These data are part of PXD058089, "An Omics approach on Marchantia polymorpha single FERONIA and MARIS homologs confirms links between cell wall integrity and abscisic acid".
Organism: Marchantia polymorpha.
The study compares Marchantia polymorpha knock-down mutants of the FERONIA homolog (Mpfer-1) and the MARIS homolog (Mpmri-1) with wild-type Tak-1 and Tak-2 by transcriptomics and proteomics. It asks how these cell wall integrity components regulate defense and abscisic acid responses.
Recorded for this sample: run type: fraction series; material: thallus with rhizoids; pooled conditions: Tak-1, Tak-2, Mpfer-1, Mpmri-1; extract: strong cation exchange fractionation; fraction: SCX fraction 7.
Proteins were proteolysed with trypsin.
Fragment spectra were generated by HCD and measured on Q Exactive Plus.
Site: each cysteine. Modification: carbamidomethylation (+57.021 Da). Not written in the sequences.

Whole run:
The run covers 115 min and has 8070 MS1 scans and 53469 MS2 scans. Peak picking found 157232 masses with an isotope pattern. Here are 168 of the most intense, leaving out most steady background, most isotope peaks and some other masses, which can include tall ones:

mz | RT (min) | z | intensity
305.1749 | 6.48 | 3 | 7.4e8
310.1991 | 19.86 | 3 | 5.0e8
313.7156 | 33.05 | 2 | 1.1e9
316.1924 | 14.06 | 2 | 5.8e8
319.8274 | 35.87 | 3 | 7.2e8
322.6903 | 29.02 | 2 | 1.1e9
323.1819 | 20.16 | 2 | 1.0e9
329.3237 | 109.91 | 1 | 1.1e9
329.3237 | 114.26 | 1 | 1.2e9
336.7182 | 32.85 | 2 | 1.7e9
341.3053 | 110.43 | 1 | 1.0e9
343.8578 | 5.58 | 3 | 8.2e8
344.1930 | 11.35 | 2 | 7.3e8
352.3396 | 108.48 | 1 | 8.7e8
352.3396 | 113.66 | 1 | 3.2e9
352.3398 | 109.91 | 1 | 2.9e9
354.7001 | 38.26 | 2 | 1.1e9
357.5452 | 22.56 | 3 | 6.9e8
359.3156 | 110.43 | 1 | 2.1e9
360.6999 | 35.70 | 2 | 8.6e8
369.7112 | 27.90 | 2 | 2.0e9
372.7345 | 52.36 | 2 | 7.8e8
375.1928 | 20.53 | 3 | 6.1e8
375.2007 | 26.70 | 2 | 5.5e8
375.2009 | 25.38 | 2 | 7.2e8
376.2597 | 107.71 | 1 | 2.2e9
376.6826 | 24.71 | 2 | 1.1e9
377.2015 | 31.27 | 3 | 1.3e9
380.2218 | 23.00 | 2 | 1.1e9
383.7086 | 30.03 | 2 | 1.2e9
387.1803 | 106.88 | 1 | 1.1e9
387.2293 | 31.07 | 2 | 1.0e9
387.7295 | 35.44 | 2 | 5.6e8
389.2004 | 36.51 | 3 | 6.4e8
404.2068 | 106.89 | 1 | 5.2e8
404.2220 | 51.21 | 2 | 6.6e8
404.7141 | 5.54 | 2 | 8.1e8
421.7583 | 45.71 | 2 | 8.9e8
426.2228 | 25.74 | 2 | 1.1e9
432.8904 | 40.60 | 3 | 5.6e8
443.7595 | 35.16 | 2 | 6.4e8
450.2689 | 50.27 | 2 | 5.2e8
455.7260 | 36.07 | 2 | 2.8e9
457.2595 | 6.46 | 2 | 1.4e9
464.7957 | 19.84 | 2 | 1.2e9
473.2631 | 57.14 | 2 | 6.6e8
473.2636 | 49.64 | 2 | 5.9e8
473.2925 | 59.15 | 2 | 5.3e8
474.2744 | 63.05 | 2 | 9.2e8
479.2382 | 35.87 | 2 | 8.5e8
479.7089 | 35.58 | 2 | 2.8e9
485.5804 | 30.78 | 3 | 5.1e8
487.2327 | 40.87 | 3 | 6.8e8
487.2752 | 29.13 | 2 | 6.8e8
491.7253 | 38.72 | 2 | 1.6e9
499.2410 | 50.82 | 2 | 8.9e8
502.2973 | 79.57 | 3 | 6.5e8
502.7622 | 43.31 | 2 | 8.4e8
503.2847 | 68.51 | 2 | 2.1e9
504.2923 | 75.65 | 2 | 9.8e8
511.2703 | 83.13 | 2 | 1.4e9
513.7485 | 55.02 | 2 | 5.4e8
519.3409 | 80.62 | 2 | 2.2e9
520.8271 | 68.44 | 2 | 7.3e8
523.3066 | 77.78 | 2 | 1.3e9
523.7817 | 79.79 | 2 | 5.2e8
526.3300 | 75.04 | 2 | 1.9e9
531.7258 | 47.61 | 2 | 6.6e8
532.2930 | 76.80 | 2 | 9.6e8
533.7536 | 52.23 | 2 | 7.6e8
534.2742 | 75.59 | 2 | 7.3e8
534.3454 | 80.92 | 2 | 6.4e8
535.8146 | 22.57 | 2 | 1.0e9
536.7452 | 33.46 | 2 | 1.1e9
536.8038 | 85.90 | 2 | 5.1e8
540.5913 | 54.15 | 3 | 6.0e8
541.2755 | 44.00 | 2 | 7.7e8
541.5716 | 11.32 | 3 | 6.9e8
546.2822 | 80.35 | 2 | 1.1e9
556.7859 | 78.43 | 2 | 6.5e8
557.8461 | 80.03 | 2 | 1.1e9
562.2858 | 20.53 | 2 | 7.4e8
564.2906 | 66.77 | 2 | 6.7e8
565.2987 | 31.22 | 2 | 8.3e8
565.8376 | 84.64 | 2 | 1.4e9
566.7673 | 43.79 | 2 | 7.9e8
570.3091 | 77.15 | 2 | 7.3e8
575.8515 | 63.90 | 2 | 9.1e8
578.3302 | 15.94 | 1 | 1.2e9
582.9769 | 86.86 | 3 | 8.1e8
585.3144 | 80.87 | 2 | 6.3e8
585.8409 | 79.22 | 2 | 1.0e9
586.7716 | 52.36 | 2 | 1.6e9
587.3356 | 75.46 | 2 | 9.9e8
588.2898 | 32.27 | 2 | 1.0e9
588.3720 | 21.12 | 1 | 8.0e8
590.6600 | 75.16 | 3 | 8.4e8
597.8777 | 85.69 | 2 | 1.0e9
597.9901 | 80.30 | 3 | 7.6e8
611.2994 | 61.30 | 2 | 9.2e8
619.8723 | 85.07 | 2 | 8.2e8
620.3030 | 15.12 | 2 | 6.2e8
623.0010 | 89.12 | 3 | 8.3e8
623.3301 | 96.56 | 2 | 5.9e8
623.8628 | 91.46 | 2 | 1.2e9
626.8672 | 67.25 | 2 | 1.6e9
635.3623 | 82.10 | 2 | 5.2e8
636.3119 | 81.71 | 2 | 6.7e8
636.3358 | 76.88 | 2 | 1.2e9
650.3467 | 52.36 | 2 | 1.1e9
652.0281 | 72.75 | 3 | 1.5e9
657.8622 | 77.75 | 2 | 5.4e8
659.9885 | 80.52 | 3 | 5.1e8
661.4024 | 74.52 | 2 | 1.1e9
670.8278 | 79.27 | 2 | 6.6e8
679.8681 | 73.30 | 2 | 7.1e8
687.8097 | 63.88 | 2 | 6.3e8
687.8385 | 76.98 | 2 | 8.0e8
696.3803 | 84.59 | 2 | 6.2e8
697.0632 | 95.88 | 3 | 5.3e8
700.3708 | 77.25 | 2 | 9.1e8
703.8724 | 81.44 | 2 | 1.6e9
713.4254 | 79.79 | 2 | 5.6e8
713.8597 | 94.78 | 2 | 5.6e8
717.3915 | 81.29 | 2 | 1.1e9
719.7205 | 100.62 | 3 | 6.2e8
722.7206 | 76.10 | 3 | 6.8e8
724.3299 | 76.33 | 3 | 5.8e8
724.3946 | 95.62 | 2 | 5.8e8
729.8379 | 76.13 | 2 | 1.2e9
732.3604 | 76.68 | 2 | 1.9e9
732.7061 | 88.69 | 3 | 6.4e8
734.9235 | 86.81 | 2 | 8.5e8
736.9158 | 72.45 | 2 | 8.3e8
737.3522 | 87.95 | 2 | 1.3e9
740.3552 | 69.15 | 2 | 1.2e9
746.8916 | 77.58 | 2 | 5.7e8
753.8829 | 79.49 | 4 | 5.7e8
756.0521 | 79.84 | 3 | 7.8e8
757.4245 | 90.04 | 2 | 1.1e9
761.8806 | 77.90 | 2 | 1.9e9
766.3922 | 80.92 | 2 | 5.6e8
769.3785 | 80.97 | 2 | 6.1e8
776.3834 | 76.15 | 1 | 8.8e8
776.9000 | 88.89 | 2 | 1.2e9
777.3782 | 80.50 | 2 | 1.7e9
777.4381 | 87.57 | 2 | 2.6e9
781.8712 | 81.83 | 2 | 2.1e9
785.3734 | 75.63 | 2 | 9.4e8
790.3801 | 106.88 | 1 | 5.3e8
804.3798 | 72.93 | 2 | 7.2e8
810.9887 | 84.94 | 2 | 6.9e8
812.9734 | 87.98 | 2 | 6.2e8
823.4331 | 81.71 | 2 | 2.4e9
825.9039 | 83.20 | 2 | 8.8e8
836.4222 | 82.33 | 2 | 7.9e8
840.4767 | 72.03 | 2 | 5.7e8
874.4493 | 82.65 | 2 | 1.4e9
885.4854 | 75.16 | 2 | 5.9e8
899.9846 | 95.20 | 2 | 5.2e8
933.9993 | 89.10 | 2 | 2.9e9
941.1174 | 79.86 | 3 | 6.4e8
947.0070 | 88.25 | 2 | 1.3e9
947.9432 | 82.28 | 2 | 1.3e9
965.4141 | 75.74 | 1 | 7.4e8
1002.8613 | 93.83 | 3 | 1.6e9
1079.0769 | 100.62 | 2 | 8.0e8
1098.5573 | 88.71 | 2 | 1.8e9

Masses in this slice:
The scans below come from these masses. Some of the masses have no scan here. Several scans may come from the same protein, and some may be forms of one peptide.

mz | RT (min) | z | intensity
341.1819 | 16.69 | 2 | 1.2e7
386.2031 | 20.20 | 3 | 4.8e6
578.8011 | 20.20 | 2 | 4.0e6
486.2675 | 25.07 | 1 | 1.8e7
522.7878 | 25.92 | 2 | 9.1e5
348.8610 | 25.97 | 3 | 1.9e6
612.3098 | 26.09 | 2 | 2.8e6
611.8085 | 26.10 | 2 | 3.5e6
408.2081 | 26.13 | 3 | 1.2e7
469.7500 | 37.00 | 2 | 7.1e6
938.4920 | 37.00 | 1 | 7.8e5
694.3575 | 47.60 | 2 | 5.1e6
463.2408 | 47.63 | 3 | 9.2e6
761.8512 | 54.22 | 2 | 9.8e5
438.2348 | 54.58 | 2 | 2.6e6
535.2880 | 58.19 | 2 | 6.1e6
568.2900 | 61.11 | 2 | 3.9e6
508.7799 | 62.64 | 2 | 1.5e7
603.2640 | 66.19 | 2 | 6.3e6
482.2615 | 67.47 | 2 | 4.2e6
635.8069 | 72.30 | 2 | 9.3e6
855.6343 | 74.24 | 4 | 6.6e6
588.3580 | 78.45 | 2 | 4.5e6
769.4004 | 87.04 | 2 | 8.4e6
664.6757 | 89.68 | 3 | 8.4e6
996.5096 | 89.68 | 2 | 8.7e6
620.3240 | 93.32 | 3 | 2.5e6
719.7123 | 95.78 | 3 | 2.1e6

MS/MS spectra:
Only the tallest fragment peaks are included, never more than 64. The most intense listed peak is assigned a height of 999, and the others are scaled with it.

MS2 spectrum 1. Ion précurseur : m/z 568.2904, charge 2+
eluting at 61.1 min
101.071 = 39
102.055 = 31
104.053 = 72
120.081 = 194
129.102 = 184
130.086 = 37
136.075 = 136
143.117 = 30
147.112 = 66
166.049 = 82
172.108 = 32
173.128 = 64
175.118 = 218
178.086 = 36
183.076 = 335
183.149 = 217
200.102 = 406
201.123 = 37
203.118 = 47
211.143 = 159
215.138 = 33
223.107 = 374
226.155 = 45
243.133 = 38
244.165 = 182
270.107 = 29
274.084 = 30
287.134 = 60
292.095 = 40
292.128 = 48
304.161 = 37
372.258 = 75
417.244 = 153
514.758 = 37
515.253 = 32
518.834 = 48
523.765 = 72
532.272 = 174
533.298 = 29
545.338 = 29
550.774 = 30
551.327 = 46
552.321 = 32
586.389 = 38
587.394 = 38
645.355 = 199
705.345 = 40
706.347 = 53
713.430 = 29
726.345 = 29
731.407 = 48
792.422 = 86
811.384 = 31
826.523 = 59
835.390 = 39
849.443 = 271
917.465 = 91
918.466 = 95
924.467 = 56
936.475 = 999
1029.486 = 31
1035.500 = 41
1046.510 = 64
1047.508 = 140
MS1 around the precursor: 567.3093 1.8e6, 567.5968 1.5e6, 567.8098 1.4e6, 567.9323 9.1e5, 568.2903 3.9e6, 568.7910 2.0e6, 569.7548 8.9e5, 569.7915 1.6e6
Match: AQSGFIDIER [confident]
Interpreted peaks:
- 936.475: y8
- 200.102: b2
- 183.076: b2-NH3
- 849.443: y7
- 175.118: y1
- 645.355: y5
- 120.081: immonium F
- 532.272: y4
- 417.244: y3
- 1047.508: y9-NH3
- 918.466: y8-H2O
- 792.422: y6
- 523.765: y9-H2O(2+)
- 287.134: b3
- 292.128: internal SGF
- 101.071: immonium Q
- 243.133: internal IE
- 304.161: y2
- 215.138: internal IE-CO
- 172.108: a2
- 102.055: immonium E
- 270.107: b3-NH3

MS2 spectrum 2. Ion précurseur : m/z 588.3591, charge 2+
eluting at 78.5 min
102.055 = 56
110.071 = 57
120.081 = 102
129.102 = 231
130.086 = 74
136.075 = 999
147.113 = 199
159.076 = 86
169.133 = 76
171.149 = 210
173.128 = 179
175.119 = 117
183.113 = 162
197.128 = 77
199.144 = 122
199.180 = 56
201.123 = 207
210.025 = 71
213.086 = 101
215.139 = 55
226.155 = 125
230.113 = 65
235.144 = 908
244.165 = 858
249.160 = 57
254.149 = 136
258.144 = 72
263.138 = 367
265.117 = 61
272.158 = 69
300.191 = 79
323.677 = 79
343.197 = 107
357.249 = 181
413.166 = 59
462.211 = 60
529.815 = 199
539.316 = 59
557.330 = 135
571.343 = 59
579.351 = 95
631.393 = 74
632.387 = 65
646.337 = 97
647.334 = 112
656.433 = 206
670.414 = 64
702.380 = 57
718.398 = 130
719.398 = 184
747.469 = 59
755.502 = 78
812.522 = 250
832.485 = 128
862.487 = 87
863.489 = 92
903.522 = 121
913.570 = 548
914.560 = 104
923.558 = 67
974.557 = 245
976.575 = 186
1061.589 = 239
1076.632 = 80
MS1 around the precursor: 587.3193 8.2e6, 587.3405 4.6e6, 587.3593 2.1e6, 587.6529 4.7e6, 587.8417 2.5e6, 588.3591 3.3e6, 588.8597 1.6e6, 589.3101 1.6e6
Match: VYTGVSLVLPK [probable]
Interpreted peaks:
- 136.075: immonium Y
- 235.144: a2
- 244.165: y2
- 913.570: y9
- 263.138: b2
- 812.522: y8
- 129.102: y1-H2O
- 201.123: internal SL
- 656.433: y6
- 147.113: y1
- 529.815: y10-H2O(2+)
- 357.249: y3
- 173.128: internal SL-CO
- 183.113: internal SL-H2O
- 226.155: y2-H2O
- 579.351: parent-H2O(2+)
- 159.076: internal TG
- 1076.632: y10
- 300.191: internal VSL
- 755.502: y7
- 130.086: y1-NH3
- 258.144: internal TGV
- 265.117: internal YT
- 702.380: b7-H2O

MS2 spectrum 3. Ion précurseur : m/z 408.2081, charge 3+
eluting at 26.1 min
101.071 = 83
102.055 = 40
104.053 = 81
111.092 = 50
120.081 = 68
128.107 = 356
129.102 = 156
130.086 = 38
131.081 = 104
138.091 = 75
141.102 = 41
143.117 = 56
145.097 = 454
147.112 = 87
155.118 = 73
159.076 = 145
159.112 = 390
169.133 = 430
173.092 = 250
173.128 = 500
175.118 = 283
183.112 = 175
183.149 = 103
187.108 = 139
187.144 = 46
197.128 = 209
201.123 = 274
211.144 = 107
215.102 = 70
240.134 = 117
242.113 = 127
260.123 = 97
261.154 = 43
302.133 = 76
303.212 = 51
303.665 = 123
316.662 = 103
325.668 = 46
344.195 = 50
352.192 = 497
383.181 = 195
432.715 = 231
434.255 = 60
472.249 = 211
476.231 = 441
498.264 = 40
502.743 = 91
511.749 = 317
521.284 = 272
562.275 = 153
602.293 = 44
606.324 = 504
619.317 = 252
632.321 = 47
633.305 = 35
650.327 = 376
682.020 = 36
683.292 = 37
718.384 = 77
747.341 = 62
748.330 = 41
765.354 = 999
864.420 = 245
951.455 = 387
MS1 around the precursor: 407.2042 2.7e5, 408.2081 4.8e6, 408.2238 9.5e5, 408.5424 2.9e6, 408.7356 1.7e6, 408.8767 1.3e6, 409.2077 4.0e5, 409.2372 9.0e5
Match: VTASVDESMKR [confident]
Interpreted peaks:
- 765.354: y6
- 173.128: a2
- 145.097: internal TA-CO
- 476.231: y8(2+)
- 159.112: internal SV-CO
- 951.455: y8
- 650.327: y5
- 511.749: y9(2+)
- 175.118: y1
- 201.123: b2
- 521.284: y4
- 173.092: internal TA
- 864.420: y7
- 432.715: y7(2+)
- 383.181: y6(2+)
- 183.112: b2-H2O
- 562.275: y10(2+)
- 159.076: internal AS
- 187.108: internal SV
- 242.113: internal TAS-H2O
- 131.081: internal AS-CO
- 316.662: y5-H2O(2+)
- 260.123: internal TAS
- 502.743: y9-H2O(2+)
- 104.053: immonium M
- 302.133: internal SVD
- 215.102: internal VD
- 747.341: y6-H2O
- 434.255: y3
- 303.212: y2
- 632.321: y5-H2O
- 325.668: y5(2+)
- 748.330: y6-NH3
- 102.055: immonium E
- 633.305: y5-NH3

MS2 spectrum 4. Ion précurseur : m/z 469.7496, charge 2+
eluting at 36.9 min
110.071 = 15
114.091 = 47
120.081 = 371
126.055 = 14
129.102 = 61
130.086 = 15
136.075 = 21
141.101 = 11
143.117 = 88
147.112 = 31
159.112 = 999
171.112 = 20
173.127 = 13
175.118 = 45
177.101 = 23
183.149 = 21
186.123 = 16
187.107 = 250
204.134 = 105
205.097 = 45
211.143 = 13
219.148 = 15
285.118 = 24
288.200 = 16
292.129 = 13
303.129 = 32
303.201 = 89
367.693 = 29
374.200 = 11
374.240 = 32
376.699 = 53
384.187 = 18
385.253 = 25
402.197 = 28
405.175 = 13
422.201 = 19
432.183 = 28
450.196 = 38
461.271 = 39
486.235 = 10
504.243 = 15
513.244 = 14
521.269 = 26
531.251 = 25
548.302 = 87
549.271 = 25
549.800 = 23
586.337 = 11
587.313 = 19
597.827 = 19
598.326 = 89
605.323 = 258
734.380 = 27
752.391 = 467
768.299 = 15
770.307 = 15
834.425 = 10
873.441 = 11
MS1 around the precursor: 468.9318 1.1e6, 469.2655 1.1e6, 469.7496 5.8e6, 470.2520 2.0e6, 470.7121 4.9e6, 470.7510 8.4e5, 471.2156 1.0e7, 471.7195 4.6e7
Match: SVFGSSAVGK [confident]
Interpreted peaks:
- 159.112: a2
- 752.391: y8
- 120.081: immonium F
- 605.323: y7
- 187.107: b2
- 204.134: y2
- 303.201: y3
- 143.117: internal AV-CO
- 548.302: y6
- 129.102: y1-H2O
- 376.699: y8(2+)
- 205.097: internal FG
- 461.271: y5
- 374.240: y4
- 303.129: internal GSSA
- 147.112: y1
- 367.693: y8-H2O(2+)
- 734.380: y8-H2O
- 177.101: internal FG-CO
- 171.112: internal AV
- 587.313: y7-H2O
- 186.123: y2-H2O
- 130.086: y1-NH3
- 292.129: internal FGS
- 834.425: y9-NH3

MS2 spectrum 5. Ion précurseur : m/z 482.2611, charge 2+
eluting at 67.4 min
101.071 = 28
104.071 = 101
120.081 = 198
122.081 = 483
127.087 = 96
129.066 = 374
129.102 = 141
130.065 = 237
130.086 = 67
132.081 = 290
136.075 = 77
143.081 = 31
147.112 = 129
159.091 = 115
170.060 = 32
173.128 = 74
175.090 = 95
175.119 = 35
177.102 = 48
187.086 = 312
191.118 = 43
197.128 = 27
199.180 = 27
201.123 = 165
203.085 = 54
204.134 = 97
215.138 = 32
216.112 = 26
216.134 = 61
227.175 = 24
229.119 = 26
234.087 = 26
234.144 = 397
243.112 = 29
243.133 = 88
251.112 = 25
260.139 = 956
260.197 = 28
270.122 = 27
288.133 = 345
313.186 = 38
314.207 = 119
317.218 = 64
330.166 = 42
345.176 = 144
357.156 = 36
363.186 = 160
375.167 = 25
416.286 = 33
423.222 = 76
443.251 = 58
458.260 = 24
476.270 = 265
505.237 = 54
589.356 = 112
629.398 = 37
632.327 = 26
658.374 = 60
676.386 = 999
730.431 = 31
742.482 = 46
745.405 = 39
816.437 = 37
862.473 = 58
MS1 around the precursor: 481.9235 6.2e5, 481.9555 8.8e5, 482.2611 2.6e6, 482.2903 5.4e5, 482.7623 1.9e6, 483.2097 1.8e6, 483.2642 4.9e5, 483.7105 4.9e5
Match: TWSILESK [confident]
Interpreted peaks:
- 676.386: y6
- 260.139: a2
- 234.144: y2
- 288.133: b2
- 476.270: y4
- 201.123: internal SI
- 363.186: y3
- 345.176: y3-H2O
- 129.102: y1-H2O
- 147.112: y1
- 314.207: internal SIL
- 159.091: immonium W
- 589.356: y5
- 243.133: internal LE
- 423.222: y7-NH3(2+)
- 173.128: internal SI-CO
- 130.086: y1-NH3
- 216.134: y2-H2O
- 658.374: y6-H2O
- 443.251: internal SILE
- 862.473: y7
- 330.166: internal LES
- 357.156: b3-H2O
- 215.138: internal LE-CO
- 199.180: internal IL-CO
- 270.122: b2-H2O
- 375.167: b3
- 458.260: y4-H2O
- 227.175: internal IL

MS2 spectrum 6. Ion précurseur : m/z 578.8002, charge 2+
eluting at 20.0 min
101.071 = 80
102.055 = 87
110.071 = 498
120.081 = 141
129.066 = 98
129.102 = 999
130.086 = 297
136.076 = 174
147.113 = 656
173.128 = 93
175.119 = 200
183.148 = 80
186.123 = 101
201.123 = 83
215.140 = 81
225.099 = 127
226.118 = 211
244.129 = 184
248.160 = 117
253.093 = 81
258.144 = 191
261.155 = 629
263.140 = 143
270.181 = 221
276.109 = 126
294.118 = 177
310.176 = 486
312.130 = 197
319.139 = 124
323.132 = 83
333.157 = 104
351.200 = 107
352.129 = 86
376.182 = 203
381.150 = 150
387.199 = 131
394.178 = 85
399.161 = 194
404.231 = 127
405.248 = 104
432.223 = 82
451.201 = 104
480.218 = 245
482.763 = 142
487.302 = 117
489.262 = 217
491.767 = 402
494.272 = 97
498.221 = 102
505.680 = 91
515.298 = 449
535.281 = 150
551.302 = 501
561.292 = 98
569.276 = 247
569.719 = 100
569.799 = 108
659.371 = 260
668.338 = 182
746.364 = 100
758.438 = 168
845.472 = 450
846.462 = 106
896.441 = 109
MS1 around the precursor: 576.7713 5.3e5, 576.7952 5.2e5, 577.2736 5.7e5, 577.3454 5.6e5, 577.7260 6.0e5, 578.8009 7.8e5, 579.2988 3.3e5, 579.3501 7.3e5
Match: SSHSVAVIDNK [confident]
Interpreted peaks:
- 129.102: y1-H2O
- 147.113: y1
- 261.155: y2
- 110.071: immonium H
- 845.472: y8
- 491.767: y9(2+)
- 130.086: y1-NH3
- 659.371: y6
- 480.218: b5-H2O
- 270.181: internal VAV
- 489.262: y4
- 376.182: y3
- 312.130: b3
- 399.161: b4
- 258.144: internal SVA
- 244.129: y2-NH3
- 668.338: b7
- 294.118: b3-H2O
- 758.438: y7
- 381.150: b4-H2O
- 535.281: y10(2+)
- 482.763: y9-H2O(2+)
- 225.099: internal SH
- 896.441: b9
- 569.799: parent-H2O(2+)

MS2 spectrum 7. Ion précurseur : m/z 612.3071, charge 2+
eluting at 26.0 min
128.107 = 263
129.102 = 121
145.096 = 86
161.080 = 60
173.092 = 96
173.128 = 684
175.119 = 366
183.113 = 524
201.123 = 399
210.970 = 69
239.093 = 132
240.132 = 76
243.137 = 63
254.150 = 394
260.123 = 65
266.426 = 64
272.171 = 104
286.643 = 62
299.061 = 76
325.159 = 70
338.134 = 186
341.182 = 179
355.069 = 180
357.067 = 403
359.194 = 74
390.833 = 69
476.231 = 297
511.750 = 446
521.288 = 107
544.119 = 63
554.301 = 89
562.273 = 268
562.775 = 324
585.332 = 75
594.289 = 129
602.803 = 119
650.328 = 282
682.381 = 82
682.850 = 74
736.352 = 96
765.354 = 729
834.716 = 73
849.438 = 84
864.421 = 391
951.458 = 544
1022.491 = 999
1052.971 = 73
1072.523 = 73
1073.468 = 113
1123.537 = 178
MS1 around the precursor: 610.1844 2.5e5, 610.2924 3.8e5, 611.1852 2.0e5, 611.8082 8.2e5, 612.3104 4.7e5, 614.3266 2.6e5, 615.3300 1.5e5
Match: VTASVDESMKR via the M+1 peak [confident]
Interpreted peaks:
- 1022.491: y9
- 765.354: y6
- 173.128: a2
- 951.458: y8
- 183.113: b2-H2O
- 511.750: y9(2+)
- 201.123: b2
- 254.150: b3-H2O
- 864.421: y7
- 175.119: y1
- 562.775: y10(2+) iso1
- 476.231: y8(2+)
- 650.328: y5
- 562.273: y10(2+)
- 341.182: b4-H2O
- 1123.537: y10
- 602.803: parent-H2O(2+)
- 521.288: y4
- 173.092: internal TA
- 145.096: internal TA-CO
- 359.194: b4
- 260.123: internal TAS

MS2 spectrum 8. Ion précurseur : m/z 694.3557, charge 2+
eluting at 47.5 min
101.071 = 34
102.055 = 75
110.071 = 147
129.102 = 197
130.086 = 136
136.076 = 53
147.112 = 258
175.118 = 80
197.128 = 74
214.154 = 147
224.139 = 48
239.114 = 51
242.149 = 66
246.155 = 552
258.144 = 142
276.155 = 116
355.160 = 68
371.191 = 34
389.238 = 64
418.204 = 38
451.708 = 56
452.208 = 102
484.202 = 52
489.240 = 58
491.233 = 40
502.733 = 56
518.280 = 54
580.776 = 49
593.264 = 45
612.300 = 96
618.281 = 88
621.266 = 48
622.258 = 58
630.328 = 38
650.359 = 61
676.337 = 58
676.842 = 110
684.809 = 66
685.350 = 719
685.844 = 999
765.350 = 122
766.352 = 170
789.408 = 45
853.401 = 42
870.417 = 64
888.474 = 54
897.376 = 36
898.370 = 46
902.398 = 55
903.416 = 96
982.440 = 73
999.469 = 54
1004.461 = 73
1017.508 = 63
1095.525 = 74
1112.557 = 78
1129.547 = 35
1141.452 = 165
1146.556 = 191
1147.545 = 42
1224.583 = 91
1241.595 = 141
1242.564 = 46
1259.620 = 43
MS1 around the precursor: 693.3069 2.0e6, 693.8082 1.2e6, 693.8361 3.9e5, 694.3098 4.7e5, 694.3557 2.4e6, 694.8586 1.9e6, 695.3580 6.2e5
Match: QLEEVRDELEK [confident]
Interpreted peaks:
- 685.844: parent-NH3(2+)
- 685.350: parent-H2O(2+)
- 147.112: y1
- 129.102: y1-H2O
- 1146.556: y9
- 214.154: a2
- 258.144: y2-H2O
- 1241.595: b10
- 130.086: y1-NH3
- 276.155: y2
- 612.300: b10-H2O(2+)
- 1112.557: b9
- 102.055: immonium E
- 1095.525: b9-NH3
- 982.440: b8-NH3
- 242.149: b2
- 389.238: y3
- 1017.508: y8
- 999.469: b8
- 518.280: y4
- 888.474: y7
- 224.139: b2-H2O
- 789.408: y6
- 853.401: b7-NH3
- 491.233: b8-H2O(2+)
- 630.328: y10(2+)
- 101.071: a1
- 371.191: b3

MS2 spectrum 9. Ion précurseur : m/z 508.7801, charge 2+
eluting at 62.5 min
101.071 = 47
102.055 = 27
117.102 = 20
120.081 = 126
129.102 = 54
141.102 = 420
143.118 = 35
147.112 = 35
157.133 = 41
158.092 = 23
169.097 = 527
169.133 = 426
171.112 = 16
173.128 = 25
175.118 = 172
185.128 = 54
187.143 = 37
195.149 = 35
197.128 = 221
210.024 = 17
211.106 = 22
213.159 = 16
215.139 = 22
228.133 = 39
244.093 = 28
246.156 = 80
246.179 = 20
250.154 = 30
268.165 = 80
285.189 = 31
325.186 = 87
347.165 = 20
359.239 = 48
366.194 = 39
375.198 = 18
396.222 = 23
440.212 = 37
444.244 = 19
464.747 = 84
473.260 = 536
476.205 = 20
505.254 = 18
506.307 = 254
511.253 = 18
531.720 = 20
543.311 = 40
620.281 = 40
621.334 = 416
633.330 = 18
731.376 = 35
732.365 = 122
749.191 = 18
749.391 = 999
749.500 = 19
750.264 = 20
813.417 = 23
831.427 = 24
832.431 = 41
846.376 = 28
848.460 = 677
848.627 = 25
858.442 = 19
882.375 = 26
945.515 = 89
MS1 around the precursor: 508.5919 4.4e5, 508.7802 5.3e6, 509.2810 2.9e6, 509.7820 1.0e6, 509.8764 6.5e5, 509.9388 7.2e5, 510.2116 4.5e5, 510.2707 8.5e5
Match: APVQDFLAR [confident]
Interpreted peaks:
- 749.391: y6
- 848.460: y7
- 473.260: y8(2+)
- 169.097: b2
- 169.133: internal PV-CO
- 141.102: a2
- 621.334: y5
- 506.307: y4
- 197.128: internal PV
- 175.118: y1
- 120.081: immonium F
- 732.365: y6-NH3
- 945.515: y8
- 325.186: internal PVQ
- 464.747: y8-NH3(2+)
- 268.165: b3
- 246.156: y2
- 185.128: internal LA
- 359.239: y3
- 101.071: immonium Q
- 157.133: internal LA-CO
- 228.133: internal VQ
- 366.194: y6-H2O(2+)
- 440.212: internal PVQD
- 731.376: y6-H2O
- 250.154: b3-H2O
- 244.093: internal QD
- 831.427: y7-NH3
- 158.092: y1-NH3
- 396.222: b4
- 511.253: b5
- 375.198: y6(2+)

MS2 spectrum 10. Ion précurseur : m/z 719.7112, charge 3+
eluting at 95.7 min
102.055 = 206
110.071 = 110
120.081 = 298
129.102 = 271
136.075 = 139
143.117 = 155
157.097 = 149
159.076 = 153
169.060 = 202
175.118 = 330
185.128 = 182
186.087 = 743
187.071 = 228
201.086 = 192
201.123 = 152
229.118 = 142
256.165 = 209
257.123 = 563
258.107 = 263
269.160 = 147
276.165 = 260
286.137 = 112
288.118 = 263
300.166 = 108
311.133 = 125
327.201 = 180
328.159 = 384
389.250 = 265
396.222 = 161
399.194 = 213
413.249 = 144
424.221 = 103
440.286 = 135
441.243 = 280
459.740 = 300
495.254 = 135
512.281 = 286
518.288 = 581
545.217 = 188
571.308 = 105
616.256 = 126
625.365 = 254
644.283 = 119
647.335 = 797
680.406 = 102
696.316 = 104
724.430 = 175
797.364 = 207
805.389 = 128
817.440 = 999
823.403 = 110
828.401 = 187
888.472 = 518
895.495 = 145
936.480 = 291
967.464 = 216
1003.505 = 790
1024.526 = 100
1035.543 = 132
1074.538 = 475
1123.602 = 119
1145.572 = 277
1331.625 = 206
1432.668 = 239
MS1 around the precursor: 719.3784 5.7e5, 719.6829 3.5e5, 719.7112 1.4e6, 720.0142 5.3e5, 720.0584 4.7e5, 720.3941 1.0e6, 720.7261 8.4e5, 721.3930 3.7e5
Match: GQAAIALVTGEAADAVAEEITR via the M+1 peak [confident]
Interpreted peaks:
- 817.440: y7
- 647.335: y5
- 1003.505: y9
- 186.087: b2
- 518.288: y4
- 257.123: b3
- 888.472: y8
- 1074.538: y10
- 328.159: b4
- 175.118: y1
- 512.281: b6
- 441.243: b5
- 1145.572: y11
- 389.250: y3
- 258.107: internal GEA
- 288.118: internal TGE
- 276.165: y2
- 625.365: b7
- 1432.668: y14
- 187.071: internal GE
- 256.165: internal AAI
- 1331.625: y13
- 102.055: immonium E
- 169.060: b2-NH3
- 201.086: internal EA
- 185.128: internal AI
- 327.201: internal AAIA
- 724.430: b8
- 159.076: internal TG
- 201.123: internal VT
- 413.249: a5
- 495.254: b6-NH3
- 311.133: b4-NH3
- 286.137: internal DAV
- 300.166: a4
- 424.221: b5-NH3

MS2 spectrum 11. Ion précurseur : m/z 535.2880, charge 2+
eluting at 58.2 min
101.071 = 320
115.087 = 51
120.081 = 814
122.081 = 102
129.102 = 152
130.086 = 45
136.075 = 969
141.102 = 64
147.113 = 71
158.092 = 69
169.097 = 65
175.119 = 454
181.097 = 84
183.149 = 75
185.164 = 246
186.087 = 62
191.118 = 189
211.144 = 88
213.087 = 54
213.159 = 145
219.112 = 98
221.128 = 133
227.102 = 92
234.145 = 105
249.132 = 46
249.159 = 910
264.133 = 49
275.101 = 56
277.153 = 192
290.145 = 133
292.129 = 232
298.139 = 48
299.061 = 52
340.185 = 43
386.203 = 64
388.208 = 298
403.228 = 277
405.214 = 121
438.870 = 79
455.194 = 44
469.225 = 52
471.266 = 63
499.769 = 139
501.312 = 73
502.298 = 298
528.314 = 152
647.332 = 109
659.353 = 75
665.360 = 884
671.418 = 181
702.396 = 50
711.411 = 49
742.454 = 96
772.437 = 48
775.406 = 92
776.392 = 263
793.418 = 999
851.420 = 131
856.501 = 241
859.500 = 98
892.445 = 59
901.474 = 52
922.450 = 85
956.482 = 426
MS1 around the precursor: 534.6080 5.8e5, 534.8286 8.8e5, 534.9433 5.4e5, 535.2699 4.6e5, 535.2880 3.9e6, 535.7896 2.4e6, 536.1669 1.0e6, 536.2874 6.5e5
Match: IYQYVLDR [confident]
Interpreted peaks:
- 793.418: y6
- 136.075: immonium Y
- 249.159: a2
- 665.360: y5
- 175.119: y1
- 956.482: y7
- 101.071: immonium Q
- 388.208: y6-H2O(2+)
- 502.298: y4
- 403.228: y3
- 776.392: y6-NH3
- 292.129: internal YQ
- 277.153: b2
- 290.145: y2
- 405.214: b3
- 775.406: y6-H2O
- 158.092: y1-NH3
- 386.203: y3-NH3
- 264.133: internal YQ-CO
- 455.194: internal YQY
Probable co-eluting peptide: LVNAGIVQVR (2+, m/z 534.83): b2 213.159, y4 501.312, y6 671.418, y7 742.454, y8 856.501

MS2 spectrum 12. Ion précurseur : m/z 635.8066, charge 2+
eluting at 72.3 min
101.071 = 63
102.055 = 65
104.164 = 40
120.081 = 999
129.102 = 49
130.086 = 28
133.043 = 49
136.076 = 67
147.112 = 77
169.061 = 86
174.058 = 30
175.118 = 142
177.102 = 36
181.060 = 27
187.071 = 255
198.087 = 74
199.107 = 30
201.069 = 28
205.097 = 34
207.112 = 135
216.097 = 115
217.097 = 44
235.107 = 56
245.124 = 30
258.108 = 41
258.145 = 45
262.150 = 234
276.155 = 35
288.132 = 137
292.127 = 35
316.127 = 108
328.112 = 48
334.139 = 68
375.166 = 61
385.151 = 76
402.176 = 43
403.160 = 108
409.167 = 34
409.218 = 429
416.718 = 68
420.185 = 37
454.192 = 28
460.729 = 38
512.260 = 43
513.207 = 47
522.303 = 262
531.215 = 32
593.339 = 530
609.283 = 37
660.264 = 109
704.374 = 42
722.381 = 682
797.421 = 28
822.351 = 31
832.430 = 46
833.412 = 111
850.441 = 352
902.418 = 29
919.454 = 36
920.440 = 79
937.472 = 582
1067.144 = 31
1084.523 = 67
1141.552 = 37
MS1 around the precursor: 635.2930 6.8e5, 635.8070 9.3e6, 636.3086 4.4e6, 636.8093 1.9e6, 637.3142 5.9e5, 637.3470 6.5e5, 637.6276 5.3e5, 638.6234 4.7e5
Match: EGFSQEALFSR [confident]
Interpreted peaks:
- 120.081: immonium F
- 722.381: y6
- 937.472: y8
- 593.339: y5
- 409.218: y3
- 850.441: y7
- 522.303: y4
- 187.071: b2
- 262.150: y2
- 175.118: y1
- 207.112: internal FS-CO
- 216.097: internal SQ
- 833.412: y7-NH3
- 660.264: b6-H2O
- 403.160: b4-H2O
- 316.127: b3-H2O
- 169.061: b2-H2O
- 920.440: y8-NH3
- 198.087: internal SQ-H2O
- 334.139: b3
- 416.718: y7-H2O(2+)
- 102.055: a1
- 101.071: immonium Q
- 235.107: internal FS
- 832.430: y7-H2O
- 217.097: internal FS-H2O
- 704.374: y6-H2O
- 258.108: internal QE
- 460.729: y8-NH3(2+)
- 420.185: internal GFSQ
- 1141.552: y10
- 177.102: internal GF-CO
- 919.454: y8-H2O
- 292.127: internal GFS
- 205.097: internal GF
- 531.215: b5-H2O
- 245.124: y2-NH3

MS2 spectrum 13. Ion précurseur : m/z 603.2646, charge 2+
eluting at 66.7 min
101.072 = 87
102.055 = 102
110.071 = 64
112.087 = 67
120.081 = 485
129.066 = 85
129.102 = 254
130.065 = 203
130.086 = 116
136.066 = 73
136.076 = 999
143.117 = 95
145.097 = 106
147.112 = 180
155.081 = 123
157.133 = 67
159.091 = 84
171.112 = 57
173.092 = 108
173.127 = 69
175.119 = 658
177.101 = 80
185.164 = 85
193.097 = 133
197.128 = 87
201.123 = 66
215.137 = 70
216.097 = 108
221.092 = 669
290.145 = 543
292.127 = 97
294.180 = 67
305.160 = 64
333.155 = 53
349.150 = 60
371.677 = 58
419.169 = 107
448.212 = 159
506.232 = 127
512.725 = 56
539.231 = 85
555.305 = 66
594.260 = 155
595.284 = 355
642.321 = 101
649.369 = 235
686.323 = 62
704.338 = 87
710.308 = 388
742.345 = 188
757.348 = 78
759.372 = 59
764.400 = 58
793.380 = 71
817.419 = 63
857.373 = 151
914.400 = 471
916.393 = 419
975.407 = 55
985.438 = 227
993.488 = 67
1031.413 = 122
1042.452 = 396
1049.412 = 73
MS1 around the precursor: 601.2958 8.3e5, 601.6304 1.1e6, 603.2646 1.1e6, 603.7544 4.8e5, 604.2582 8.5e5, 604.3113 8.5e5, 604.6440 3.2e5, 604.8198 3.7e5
Match: YGAGFDFSADR [confident]
Interpreted peaks:
- 136.076: immonium Y
- 221.092: b2
- 175.119: y1
- 290.145: y2
- 120.081: immonium F
- 914.400: y8
- 916.393: b9
- 1042.452: y10
- 710.308: y6
- 595.284: y5
- 985.438: y9
- 448.212: y4
- 594.260: parent-H2O(2+)
- 857.373: y7
- 193.097: a2
- 1031.413: b10
- 292.127: b3
- 101.072: internal GA-CO
- 129.066: internal GA
- 112.087: immonium R-NH3
- 349.150: b4
- 512.725: y10-H2O(2+)
- 333.155: internal GAGF

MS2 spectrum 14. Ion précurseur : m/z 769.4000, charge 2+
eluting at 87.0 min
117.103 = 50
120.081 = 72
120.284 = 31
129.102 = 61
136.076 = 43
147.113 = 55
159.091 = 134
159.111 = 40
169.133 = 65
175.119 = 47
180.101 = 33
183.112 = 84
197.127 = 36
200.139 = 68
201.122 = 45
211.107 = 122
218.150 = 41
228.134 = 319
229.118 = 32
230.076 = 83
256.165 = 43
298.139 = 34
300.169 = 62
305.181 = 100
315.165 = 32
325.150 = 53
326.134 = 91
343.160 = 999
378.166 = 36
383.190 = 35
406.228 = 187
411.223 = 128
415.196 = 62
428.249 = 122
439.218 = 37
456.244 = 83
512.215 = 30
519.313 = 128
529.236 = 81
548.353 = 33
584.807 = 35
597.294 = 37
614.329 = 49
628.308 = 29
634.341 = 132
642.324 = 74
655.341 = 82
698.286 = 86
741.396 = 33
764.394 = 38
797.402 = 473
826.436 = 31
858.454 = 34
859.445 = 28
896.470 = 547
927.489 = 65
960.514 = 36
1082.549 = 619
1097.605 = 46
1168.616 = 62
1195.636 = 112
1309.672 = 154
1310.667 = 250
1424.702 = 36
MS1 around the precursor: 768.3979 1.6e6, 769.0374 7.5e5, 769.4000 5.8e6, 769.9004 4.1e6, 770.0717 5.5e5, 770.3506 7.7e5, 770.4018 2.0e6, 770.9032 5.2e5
Match: LNDLWVYDITSAK [confident]
Interpreted peaks:
- 343.160: b3
- 1082.549: y9
- 896.470: y8
- 797.402: y7
- 228.134: b2
- 1310.667: y11
- 406.228: y4
- 159.091: immonium W
- 634.341: y6
- 519.313: y5
- 428.249: a4
- 211.107: b2-NH3
- 1195.636: y10
- 305.181: y3
- 326.134: b3-NH3
- 456.244: b4
- 230.076: internal ND
- 529.236: internal NDLW
- 642.324: b5
- 200.139: a2
- 415.196: internal DLW
- 300.169: internal LW
- 129.102: y1-H2O
- 147.113: y1
- 325.150: b3-H2O
- 614.329: a5
- 201.122: y2-NH3
- 136.076: immonium Y
- 218.150: y2
- 439.218: b4-NH3
- 1424.702: y12
- 378.166: internal VYD
- 741.396: b6
- 229.118: internal DL
- 315.165: a3

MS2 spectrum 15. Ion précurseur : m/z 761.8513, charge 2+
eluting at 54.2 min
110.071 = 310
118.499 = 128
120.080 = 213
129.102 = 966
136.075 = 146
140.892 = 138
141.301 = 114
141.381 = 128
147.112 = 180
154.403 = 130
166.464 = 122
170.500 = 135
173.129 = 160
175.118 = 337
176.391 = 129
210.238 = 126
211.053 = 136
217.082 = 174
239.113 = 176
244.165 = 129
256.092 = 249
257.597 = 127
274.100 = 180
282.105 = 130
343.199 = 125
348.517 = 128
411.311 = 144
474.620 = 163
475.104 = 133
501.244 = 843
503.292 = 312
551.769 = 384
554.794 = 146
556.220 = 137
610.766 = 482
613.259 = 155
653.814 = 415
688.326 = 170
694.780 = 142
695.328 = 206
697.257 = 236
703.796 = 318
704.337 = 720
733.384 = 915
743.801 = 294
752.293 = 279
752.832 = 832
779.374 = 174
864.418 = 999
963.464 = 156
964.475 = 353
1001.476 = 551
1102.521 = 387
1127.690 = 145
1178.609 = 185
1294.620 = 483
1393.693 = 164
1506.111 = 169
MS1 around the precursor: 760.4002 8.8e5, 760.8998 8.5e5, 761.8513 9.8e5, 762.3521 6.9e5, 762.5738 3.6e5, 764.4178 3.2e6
Match: DTGFTHMTEIQSR [confident]
Interpreted peaks:
- 864.418: y7
- 733.384: y6
- 501.244: y8(2+)
- 752.832: parent-H2O(2+)
- 704.337: y12(2+)
- 1001.476: y8
- 653.814: y11(2+)
- 1102.521: y9
- 551.769: y9(2+)
- 175.118: y1
- 503.292: y4
- 110.071: immonium H
- 256.092: b3-H2O
- 120.080: immonium F
- 695.328: y12-H2O(2+)
- 274.100: b3
- 239.113: internal TH
- 217.082: b2

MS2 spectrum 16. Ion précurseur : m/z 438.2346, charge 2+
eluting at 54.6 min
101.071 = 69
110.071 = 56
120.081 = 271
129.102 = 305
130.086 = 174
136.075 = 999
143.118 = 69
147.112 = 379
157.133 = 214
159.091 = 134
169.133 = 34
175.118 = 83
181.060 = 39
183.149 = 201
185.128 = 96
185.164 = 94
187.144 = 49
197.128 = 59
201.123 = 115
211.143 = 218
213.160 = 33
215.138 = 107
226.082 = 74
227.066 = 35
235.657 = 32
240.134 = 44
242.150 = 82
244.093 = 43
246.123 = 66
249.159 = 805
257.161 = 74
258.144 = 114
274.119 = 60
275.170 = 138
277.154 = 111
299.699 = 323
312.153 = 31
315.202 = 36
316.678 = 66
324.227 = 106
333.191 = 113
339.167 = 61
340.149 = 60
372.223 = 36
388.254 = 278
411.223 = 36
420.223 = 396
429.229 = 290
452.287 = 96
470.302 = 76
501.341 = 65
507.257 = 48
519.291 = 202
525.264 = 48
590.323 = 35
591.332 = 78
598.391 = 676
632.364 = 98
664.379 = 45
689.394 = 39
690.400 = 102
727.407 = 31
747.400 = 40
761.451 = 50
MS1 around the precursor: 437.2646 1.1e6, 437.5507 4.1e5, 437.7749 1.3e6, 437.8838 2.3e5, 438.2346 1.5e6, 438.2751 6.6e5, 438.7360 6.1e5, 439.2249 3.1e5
Match: QDLVSWK [confident]
Interpreted peaks:
- 420.223: y3
- 147.112: y1
- 129.102: y1-H2O
- 429.229: parent-H2O(2+)
- 519.291: y4
- 130.086: y1-NH3
- 159.091: immonium W
- 333.191: y2
- 226.082: b2-H2O
- 101.071: a1
- 339.167: b3-H2O
- 340.149: b3-NH3
- 525.264: b5-H2O
- 244.093: b2
- 747.400: y6
- 227.066: b2-NH3
Probable co-eluting peptide: AIVAFGPAK (2+, m/z 437.26): b2 185.128, y3 315.202, y4 372.223, y7 689.394, b8 727.407

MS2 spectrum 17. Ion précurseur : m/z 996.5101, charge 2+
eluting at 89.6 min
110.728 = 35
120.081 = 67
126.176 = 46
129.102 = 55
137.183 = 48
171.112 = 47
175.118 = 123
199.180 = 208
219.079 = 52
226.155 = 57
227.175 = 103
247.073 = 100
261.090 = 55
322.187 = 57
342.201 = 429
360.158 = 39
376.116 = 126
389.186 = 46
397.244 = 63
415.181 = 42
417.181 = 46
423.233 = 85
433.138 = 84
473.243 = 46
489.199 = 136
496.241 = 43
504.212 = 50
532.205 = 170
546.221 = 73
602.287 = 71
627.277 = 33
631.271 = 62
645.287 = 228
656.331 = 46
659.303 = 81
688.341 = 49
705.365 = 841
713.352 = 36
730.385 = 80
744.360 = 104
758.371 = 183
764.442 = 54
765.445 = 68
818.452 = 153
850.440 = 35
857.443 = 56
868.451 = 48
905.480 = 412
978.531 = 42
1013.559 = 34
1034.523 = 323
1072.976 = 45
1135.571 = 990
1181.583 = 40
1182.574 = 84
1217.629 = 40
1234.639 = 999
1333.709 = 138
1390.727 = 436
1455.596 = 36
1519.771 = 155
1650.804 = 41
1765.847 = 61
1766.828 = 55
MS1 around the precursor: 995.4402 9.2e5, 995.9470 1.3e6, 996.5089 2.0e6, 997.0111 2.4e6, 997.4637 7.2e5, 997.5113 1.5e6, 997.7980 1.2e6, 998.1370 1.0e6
Match: LIDMEGVVTESLPNATFR [confident]
Interpreted peaks:
- 1234.639: y11
- 1135.571: y10
- 705.365: y6
- 1390.727: y13
- 342.201: b3
- 905.480: y8
- 1034.523: y9
- 199.180: a2
- 758.371: b7
- 1519.771: y14
- 818.452: y7
- 1333.709: y12
- 489.199: internal IDME
- 376.116: internal DME
- 175.118: y1
- 227.175: b2
- 247.073: internal DM
- 423.233: y3
- 433.138: internal DMEG
- 659.303: b6
- 602.287: b5
- 120.081: immonium F
- 1765.847: y16
- 322.187: y2
- 857.443: b8
- 261.090: internal ME
- 219.079: internal DM-CO
- 688.341: y6-NH3
- 473.243: b4
- 417.181: internal MEGV
- 1650.804: y15
- 360.158: internal IDM

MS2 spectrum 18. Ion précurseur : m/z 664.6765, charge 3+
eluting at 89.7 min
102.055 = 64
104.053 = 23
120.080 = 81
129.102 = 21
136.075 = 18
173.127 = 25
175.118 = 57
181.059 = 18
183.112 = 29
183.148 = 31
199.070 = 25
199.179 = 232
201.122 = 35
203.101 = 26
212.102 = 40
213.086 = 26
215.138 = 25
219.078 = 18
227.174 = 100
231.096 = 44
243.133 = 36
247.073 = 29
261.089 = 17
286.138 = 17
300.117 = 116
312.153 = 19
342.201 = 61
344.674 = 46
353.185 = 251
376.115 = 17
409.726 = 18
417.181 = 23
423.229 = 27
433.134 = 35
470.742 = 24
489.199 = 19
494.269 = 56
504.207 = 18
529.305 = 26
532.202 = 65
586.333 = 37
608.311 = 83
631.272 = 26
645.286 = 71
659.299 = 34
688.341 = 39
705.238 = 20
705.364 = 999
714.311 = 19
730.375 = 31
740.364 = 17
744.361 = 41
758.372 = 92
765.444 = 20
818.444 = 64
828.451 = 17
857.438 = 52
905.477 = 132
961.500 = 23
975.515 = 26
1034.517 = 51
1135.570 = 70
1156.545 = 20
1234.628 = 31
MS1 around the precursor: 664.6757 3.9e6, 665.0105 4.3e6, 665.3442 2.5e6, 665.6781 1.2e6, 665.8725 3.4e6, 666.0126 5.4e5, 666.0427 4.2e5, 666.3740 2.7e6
Same neutral mass as scan 17, at another charge and at about the same time. The peaks in common include that scan's y1, y3, y6, y7, y8, y9, y10 and y11.
Match: LIDMEGVVTESLPNATFR [confident]
Interpreted peaks:
- 705.364: y6
- 353.185: y6(2+)
- 199.179: a2
- 905.477: y8
- 227.174: b2
- 758.372: b7
- 608.311: y5
- 120.080: immonium F
- 1135.570: y10
- 818.444: y7
- 102.055: immonium E
- 342.201: b3
- 175.118: y1
- 494.269: y4
- 857.438: b8
- 1034.517: y9
- 344.674: y6-NH3(2+)
- 231.096: internal TE
- 212.102: internal PN
- 688.341: y6-NH3
- 433.134: internal DMEG
- 201.122: internal VT
- 659.299: b6
- 1234.628: y11
- 730.375: a7
- 247.073: internal DM
- 183.112: internal VT-H2O
- 423.229: y3
- 213.086: internal TE-H2O
- 203.101: internal TE-CO
- 173.127: internal VT-CO
- 104.053: immonium M
- 1156.545: b11-H2O
- 489.199: internal IDME
- 219.078: internal DM-CO
- 409.726: y7(2+)
- 261.089: internal ME
- 740.364: b7-H2O
- 286.138: internal EGV
- 376.115: internal DME

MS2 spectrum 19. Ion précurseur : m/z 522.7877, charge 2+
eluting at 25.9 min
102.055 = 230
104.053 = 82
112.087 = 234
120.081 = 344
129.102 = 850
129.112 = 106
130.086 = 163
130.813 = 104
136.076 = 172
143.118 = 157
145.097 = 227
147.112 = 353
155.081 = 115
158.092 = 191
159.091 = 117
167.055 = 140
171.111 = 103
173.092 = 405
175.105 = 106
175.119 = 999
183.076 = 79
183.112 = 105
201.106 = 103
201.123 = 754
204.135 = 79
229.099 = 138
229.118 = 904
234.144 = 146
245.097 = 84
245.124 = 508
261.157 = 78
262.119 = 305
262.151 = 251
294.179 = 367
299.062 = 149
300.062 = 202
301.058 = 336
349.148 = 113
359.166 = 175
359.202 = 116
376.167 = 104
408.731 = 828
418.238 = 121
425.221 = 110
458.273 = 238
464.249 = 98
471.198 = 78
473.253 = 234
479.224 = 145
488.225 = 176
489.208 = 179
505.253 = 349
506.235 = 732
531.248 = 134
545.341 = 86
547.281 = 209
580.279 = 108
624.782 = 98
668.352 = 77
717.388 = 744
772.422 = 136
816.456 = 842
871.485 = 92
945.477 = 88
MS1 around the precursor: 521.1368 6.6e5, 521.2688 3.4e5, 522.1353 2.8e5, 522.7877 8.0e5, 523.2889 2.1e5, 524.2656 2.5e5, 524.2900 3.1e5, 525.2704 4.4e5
Match: VEVGIEKDR [confident]
Interpreted peaks:
- 175.119: y1
- 229.118: b2
- 816.456: y7
- 408.731: y7(2+)
- 201.123: a2
- 717.388: y6
- 112.087: immonium R-NH3
- 473.253: y8(2+)
- 102.055: immonium E
- 547.281: y4
- 158.092: y1-NH3
- 418.238: y3
- 129.112: immonium R
- 464.249: y8-H2O(2+)

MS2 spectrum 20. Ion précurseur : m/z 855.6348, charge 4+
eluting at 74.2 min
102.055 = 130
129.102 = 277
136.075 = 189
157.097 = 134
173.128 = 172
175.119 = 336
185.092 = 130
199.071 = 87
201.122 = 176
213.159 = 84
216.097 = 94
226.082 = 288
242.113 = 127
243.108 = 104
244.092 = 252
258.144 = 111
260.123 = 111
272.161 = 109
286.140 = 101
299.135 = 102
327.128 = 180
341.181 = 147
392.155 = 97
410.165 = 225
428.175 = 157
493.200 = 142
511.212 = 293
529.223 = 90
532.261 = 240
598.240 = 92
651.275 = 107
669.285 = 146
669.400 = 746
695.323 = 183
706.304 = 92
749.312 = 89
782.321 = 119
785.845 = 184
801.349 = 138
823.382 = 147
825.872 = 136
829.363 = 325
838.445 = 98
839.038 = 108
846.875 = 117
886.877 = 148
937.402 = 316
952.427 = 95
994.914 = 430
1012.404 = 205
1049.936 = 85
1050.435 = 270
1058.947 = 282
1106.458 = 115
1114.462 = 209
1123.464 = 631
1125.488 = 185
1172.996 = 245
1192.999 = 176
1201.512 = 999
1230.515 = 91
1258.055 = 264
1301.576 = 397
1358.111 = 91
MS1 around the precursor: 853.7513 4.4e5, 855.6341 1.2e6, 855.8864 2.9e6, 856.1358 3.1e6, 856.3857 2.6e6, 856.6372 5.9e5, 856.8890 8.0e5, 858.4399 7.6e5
Match: ENTTTSALSLGVEQDTDSPDKDYEQYGYHR [confident]
Interpreted peaks:
- 1201.512: y20(2+)
- 1123.464: y18(2+)
- 994.914: y16(2+)
- 1301.576: y22(2+)
- 175.119: y1
- 829.363: y13(2+)
- 937.402: y15(2+)
- 226.082: b2-H2O
- 1058.947: y17(2+)
- 129.102: internal GV-CO
- 1050.435: y17-NH3(2+)
- 1258.055: y21(2+)
- 244.092: b2
- 1172.996: y19(2+)
- 532.261: y4
- 1114.462: y18-H2O(2+)
- 136.075: immonium Y
- 785.845: y12(2+)
- 695.323: y5
- 327.128: b3-H2O
- 201.122: internal LS
- 1192.999: y20-NH3(2+)
- 173.128: internal LS-CO
- 428.175: b4-H2O
- 886.877: y14(2+)
- 823.382: y6
- 341.181: internal PDK
- 801.349: y20(3+)
- 157.097: internal GV
- 185.092: internal SP
- 102.055: a1
- 242.113: internal TSA-H2O
- 258.144: internal SLG
- 260.123: internal TSA
- 272.161: internal SAL
- 839.038: y21(3+)
- 286.140: internal GVE
- 952.427: y7
- 216.097: a2
- 706.304: y17(3+)
- 1358.111: y23(2+)
- 1230.515: y9
- 529.223: b5-H2O
- 749.312: y18(3+)
- 1049.936: y17-H2O(2+)

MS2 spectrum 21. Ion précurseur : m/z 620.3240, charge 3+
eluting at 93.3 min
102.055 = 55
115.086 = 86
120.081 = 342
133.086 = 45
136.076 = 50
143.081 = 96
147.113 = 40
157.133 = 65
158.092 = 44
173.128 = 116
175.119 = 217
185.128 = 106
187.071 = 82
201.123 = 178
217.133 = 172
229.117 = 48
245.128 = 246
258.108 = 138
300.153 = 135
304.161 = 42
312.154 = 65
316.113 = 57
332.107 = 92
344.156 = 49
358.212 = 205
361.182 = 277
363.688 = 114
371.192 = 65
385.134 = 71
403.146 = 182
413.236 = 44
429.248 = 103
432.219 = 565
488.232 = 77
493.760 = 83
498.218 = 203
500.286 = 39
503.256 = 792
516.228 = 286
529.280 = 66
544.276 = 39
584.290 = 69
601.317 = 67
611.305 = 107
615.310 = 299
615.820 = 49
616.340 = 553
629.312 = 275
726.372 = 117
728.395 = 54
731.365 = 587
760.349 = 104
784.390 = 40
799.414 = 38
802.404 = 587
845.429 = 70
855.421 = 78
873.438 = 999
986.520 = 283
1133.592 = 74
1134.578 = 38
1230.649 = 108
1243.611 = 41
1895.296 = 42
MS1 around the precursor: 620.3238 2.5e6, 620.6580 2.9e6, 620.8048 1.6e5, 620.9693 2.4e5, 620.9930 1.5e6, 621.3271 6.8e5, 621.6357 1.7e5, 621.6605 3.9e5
Match: ISEDALPFLAADLAAGER [confident]
Interpreted peaks:
- 873.438: b8
- 503.256: y5
- 731.365: y7
- 802.404: y8
- 432.219: y4
- 616.340: y6
- 120.081: immonium F
- 615.310: internal PFLAAD
- 516.228: b5
- 986.520: b9
- 361.182: y3
- 629.312: b6
- 245.128: internal PF
- 175.119: y1
- 358.212: internal LPF
- 498.218: b5-H2O
- 403.146: internal SEDA
- 201.123: b2
- 217.133: internal PF-CO
- 258.108: internal AAD
- 300.153: internal DAL
- 726.372: b7
- 173.128: a2
- 1230.649: y12
- 611.305: b6-H2O
- 185.128: internal AL
- 429.248: internal ALPF
- 143.081: internal AA
- 332.107: internal SED
- 115.086: internal AA-CO
- 493.760: y10(2+)
- 187.071: internal DA
- 855.421: b8-H2O
- 488.232: a5
- 1133.592: y11
- 601.317: a6
- 312.154: b3-H2O
- 371.192: internal LAAD
- 157.133: internal AL-CO
- 316.113: internal EDA
- 102.055: immonium E
- 344.156: y3-NH3
- 615.820: y12(2+)
- 229.117: internal DL
- 158.092: y1-NH3
- 304.161: y2
- 1243.611: b12
- 784.390: y8-H2O
- 500.286: internal PFLAA

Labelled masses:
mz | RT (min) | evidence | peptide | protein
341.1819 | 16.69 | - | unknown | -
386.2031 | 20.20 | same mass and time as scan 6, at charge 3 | SSHSVAVIDNK | Nitrile-specifier protein 5 (A0A176W8R0)
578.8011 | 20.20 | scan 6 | SSHSVAVIDNK | Nitrile-specifier protein 5 (A0A176W8R0)
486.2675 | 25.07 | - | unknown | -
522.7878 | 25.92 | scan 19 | VEVGIEKDR | SLH domain-containing protein (A0A176WDL6)
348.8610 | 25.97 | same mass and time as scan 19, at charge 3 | VEVGIEKDR | SLH domain-containing protein (A0A176WDL6)
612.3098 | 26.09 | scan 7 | VTASVDESMKR via the M+1 peak | NADP-dependent oxidoreductase domain-containing protein (A0A176WKV5)
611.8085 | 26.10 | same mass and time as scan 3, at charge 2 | VTASVDESMKR | NADP-dependent oxidoreductase domain-containing protein (A0A176WKV5)
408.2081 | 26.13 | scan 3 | VTASVDESMKR | NADP-dependent oxidoreductase domain-containing protein (A0A176WKV5)
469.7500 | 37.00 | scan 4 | SVFGSSAVGK | Nitrile-specifier protein 5 (A0A176W8R0)
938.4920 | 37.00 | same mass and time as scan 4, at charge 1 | SVFGSSAVGK | Nitrile-specifier protein 5 (A0A176W8R0)
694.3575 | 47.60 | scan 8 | QLEEVRDELEK | SLH domain-containing protein (A0A176WDL6)
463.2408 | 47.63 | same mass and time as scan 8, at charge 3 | QLEEVRDELEK | SLH domain-containing protein (A0A176WDL6)
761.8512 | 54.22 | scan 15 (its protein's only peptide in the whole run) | DTGFTHMTEIQSR | ATP-dependent RNA helicase (A0A176WML7) (rests on one peptide)
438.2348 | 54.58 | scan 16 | QDLVSWK | SLH domain-containing protein (A0A176WDL6)
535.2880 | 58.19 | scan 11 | IYQYVLDR | NADP-dependent oxidoreductase domain-containing protein (A0A176WKV5)
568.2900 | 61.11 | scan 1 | AQSGFIDIER | SLH domain-containing protein (A0A176WDL6)
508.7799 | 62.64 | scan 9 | APVQDFLAR | SLH domain-containing protein (A0A176WDL6)
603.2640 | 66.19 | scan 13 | YGAGFDFSADR | NADP-dependent oxidoreductase domain-containing protein (A0A176WKV5)
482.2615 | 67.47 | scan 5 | TWSILESK | Nitrile-specifier protein 5 (A0A176W8R0)
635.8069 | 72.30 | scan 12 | EGFSQEALFSR | Uncharacterized protein (A0A176W1T2)
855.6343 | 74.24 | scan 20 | ENTTTSALSLGVEQDTDSPDKDYEQYGYHR | Uncharacterized protein (A0A176W1T2)
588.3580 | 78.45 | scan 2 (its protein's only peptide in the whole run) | VYTGVSLVLPK | Maf-like protein (A0AAF6BR17) (rests on one peptide)
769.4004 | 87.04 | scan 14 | LNDLWVYDITSAK | Nitrile-specifier protein 5 (A0A176W8R0)
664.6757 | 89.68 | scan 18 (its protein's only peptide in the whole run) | LIDMEGVVTESLPNATFR | infA (rests on one peptide)
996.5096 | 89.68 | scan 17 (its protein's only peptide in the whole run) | LIDMEGVVTESLPNATFR | infA (rests on one peptide)
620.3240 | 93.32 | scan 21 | ISEDALPFLAADLAAGER | SLH domain-containing protein (A0A176WDL6)
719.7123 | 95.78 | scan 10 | GQAAIALVTGEAADAVAEEITR via the M+1 peak | SLH domain-containing protein (A0A176WDL6)

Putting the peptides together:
- Scans 1, 8, 9, 10, 16, 19 and 21: 7 peptides of SLH domain-containing protein (AXG93_942s1050, A0A176WDL6). These scans cover residues 592-598, 616-643, 665-686, 732-742, 787-795 and 891-899 of its 997 residues.
- Scans 3, 7, 11 and 13: 3 peptides of NADP-dependent oxidoreductase domain-containing protein (AXG93_1200s1250, A0A176WKV5). These scans cover residues 92-113 and 164-171 of its 320 residues.
- Scans 4, 5, 6 and 14: 4 peptides of Nitrile-specifier protein 5 (AXG93_3096s1060, A0A176W8R0). These scans cover residues 71-81, 108-115, 199-211 and 277-286 of its 374 residues.
- Scans 12 and 20: 2 peptides of Uncharacterized protein (AXG93_815s1060, A0A176W1T2). These scans cover residues 231-241 and 647-676 of its 934 residues.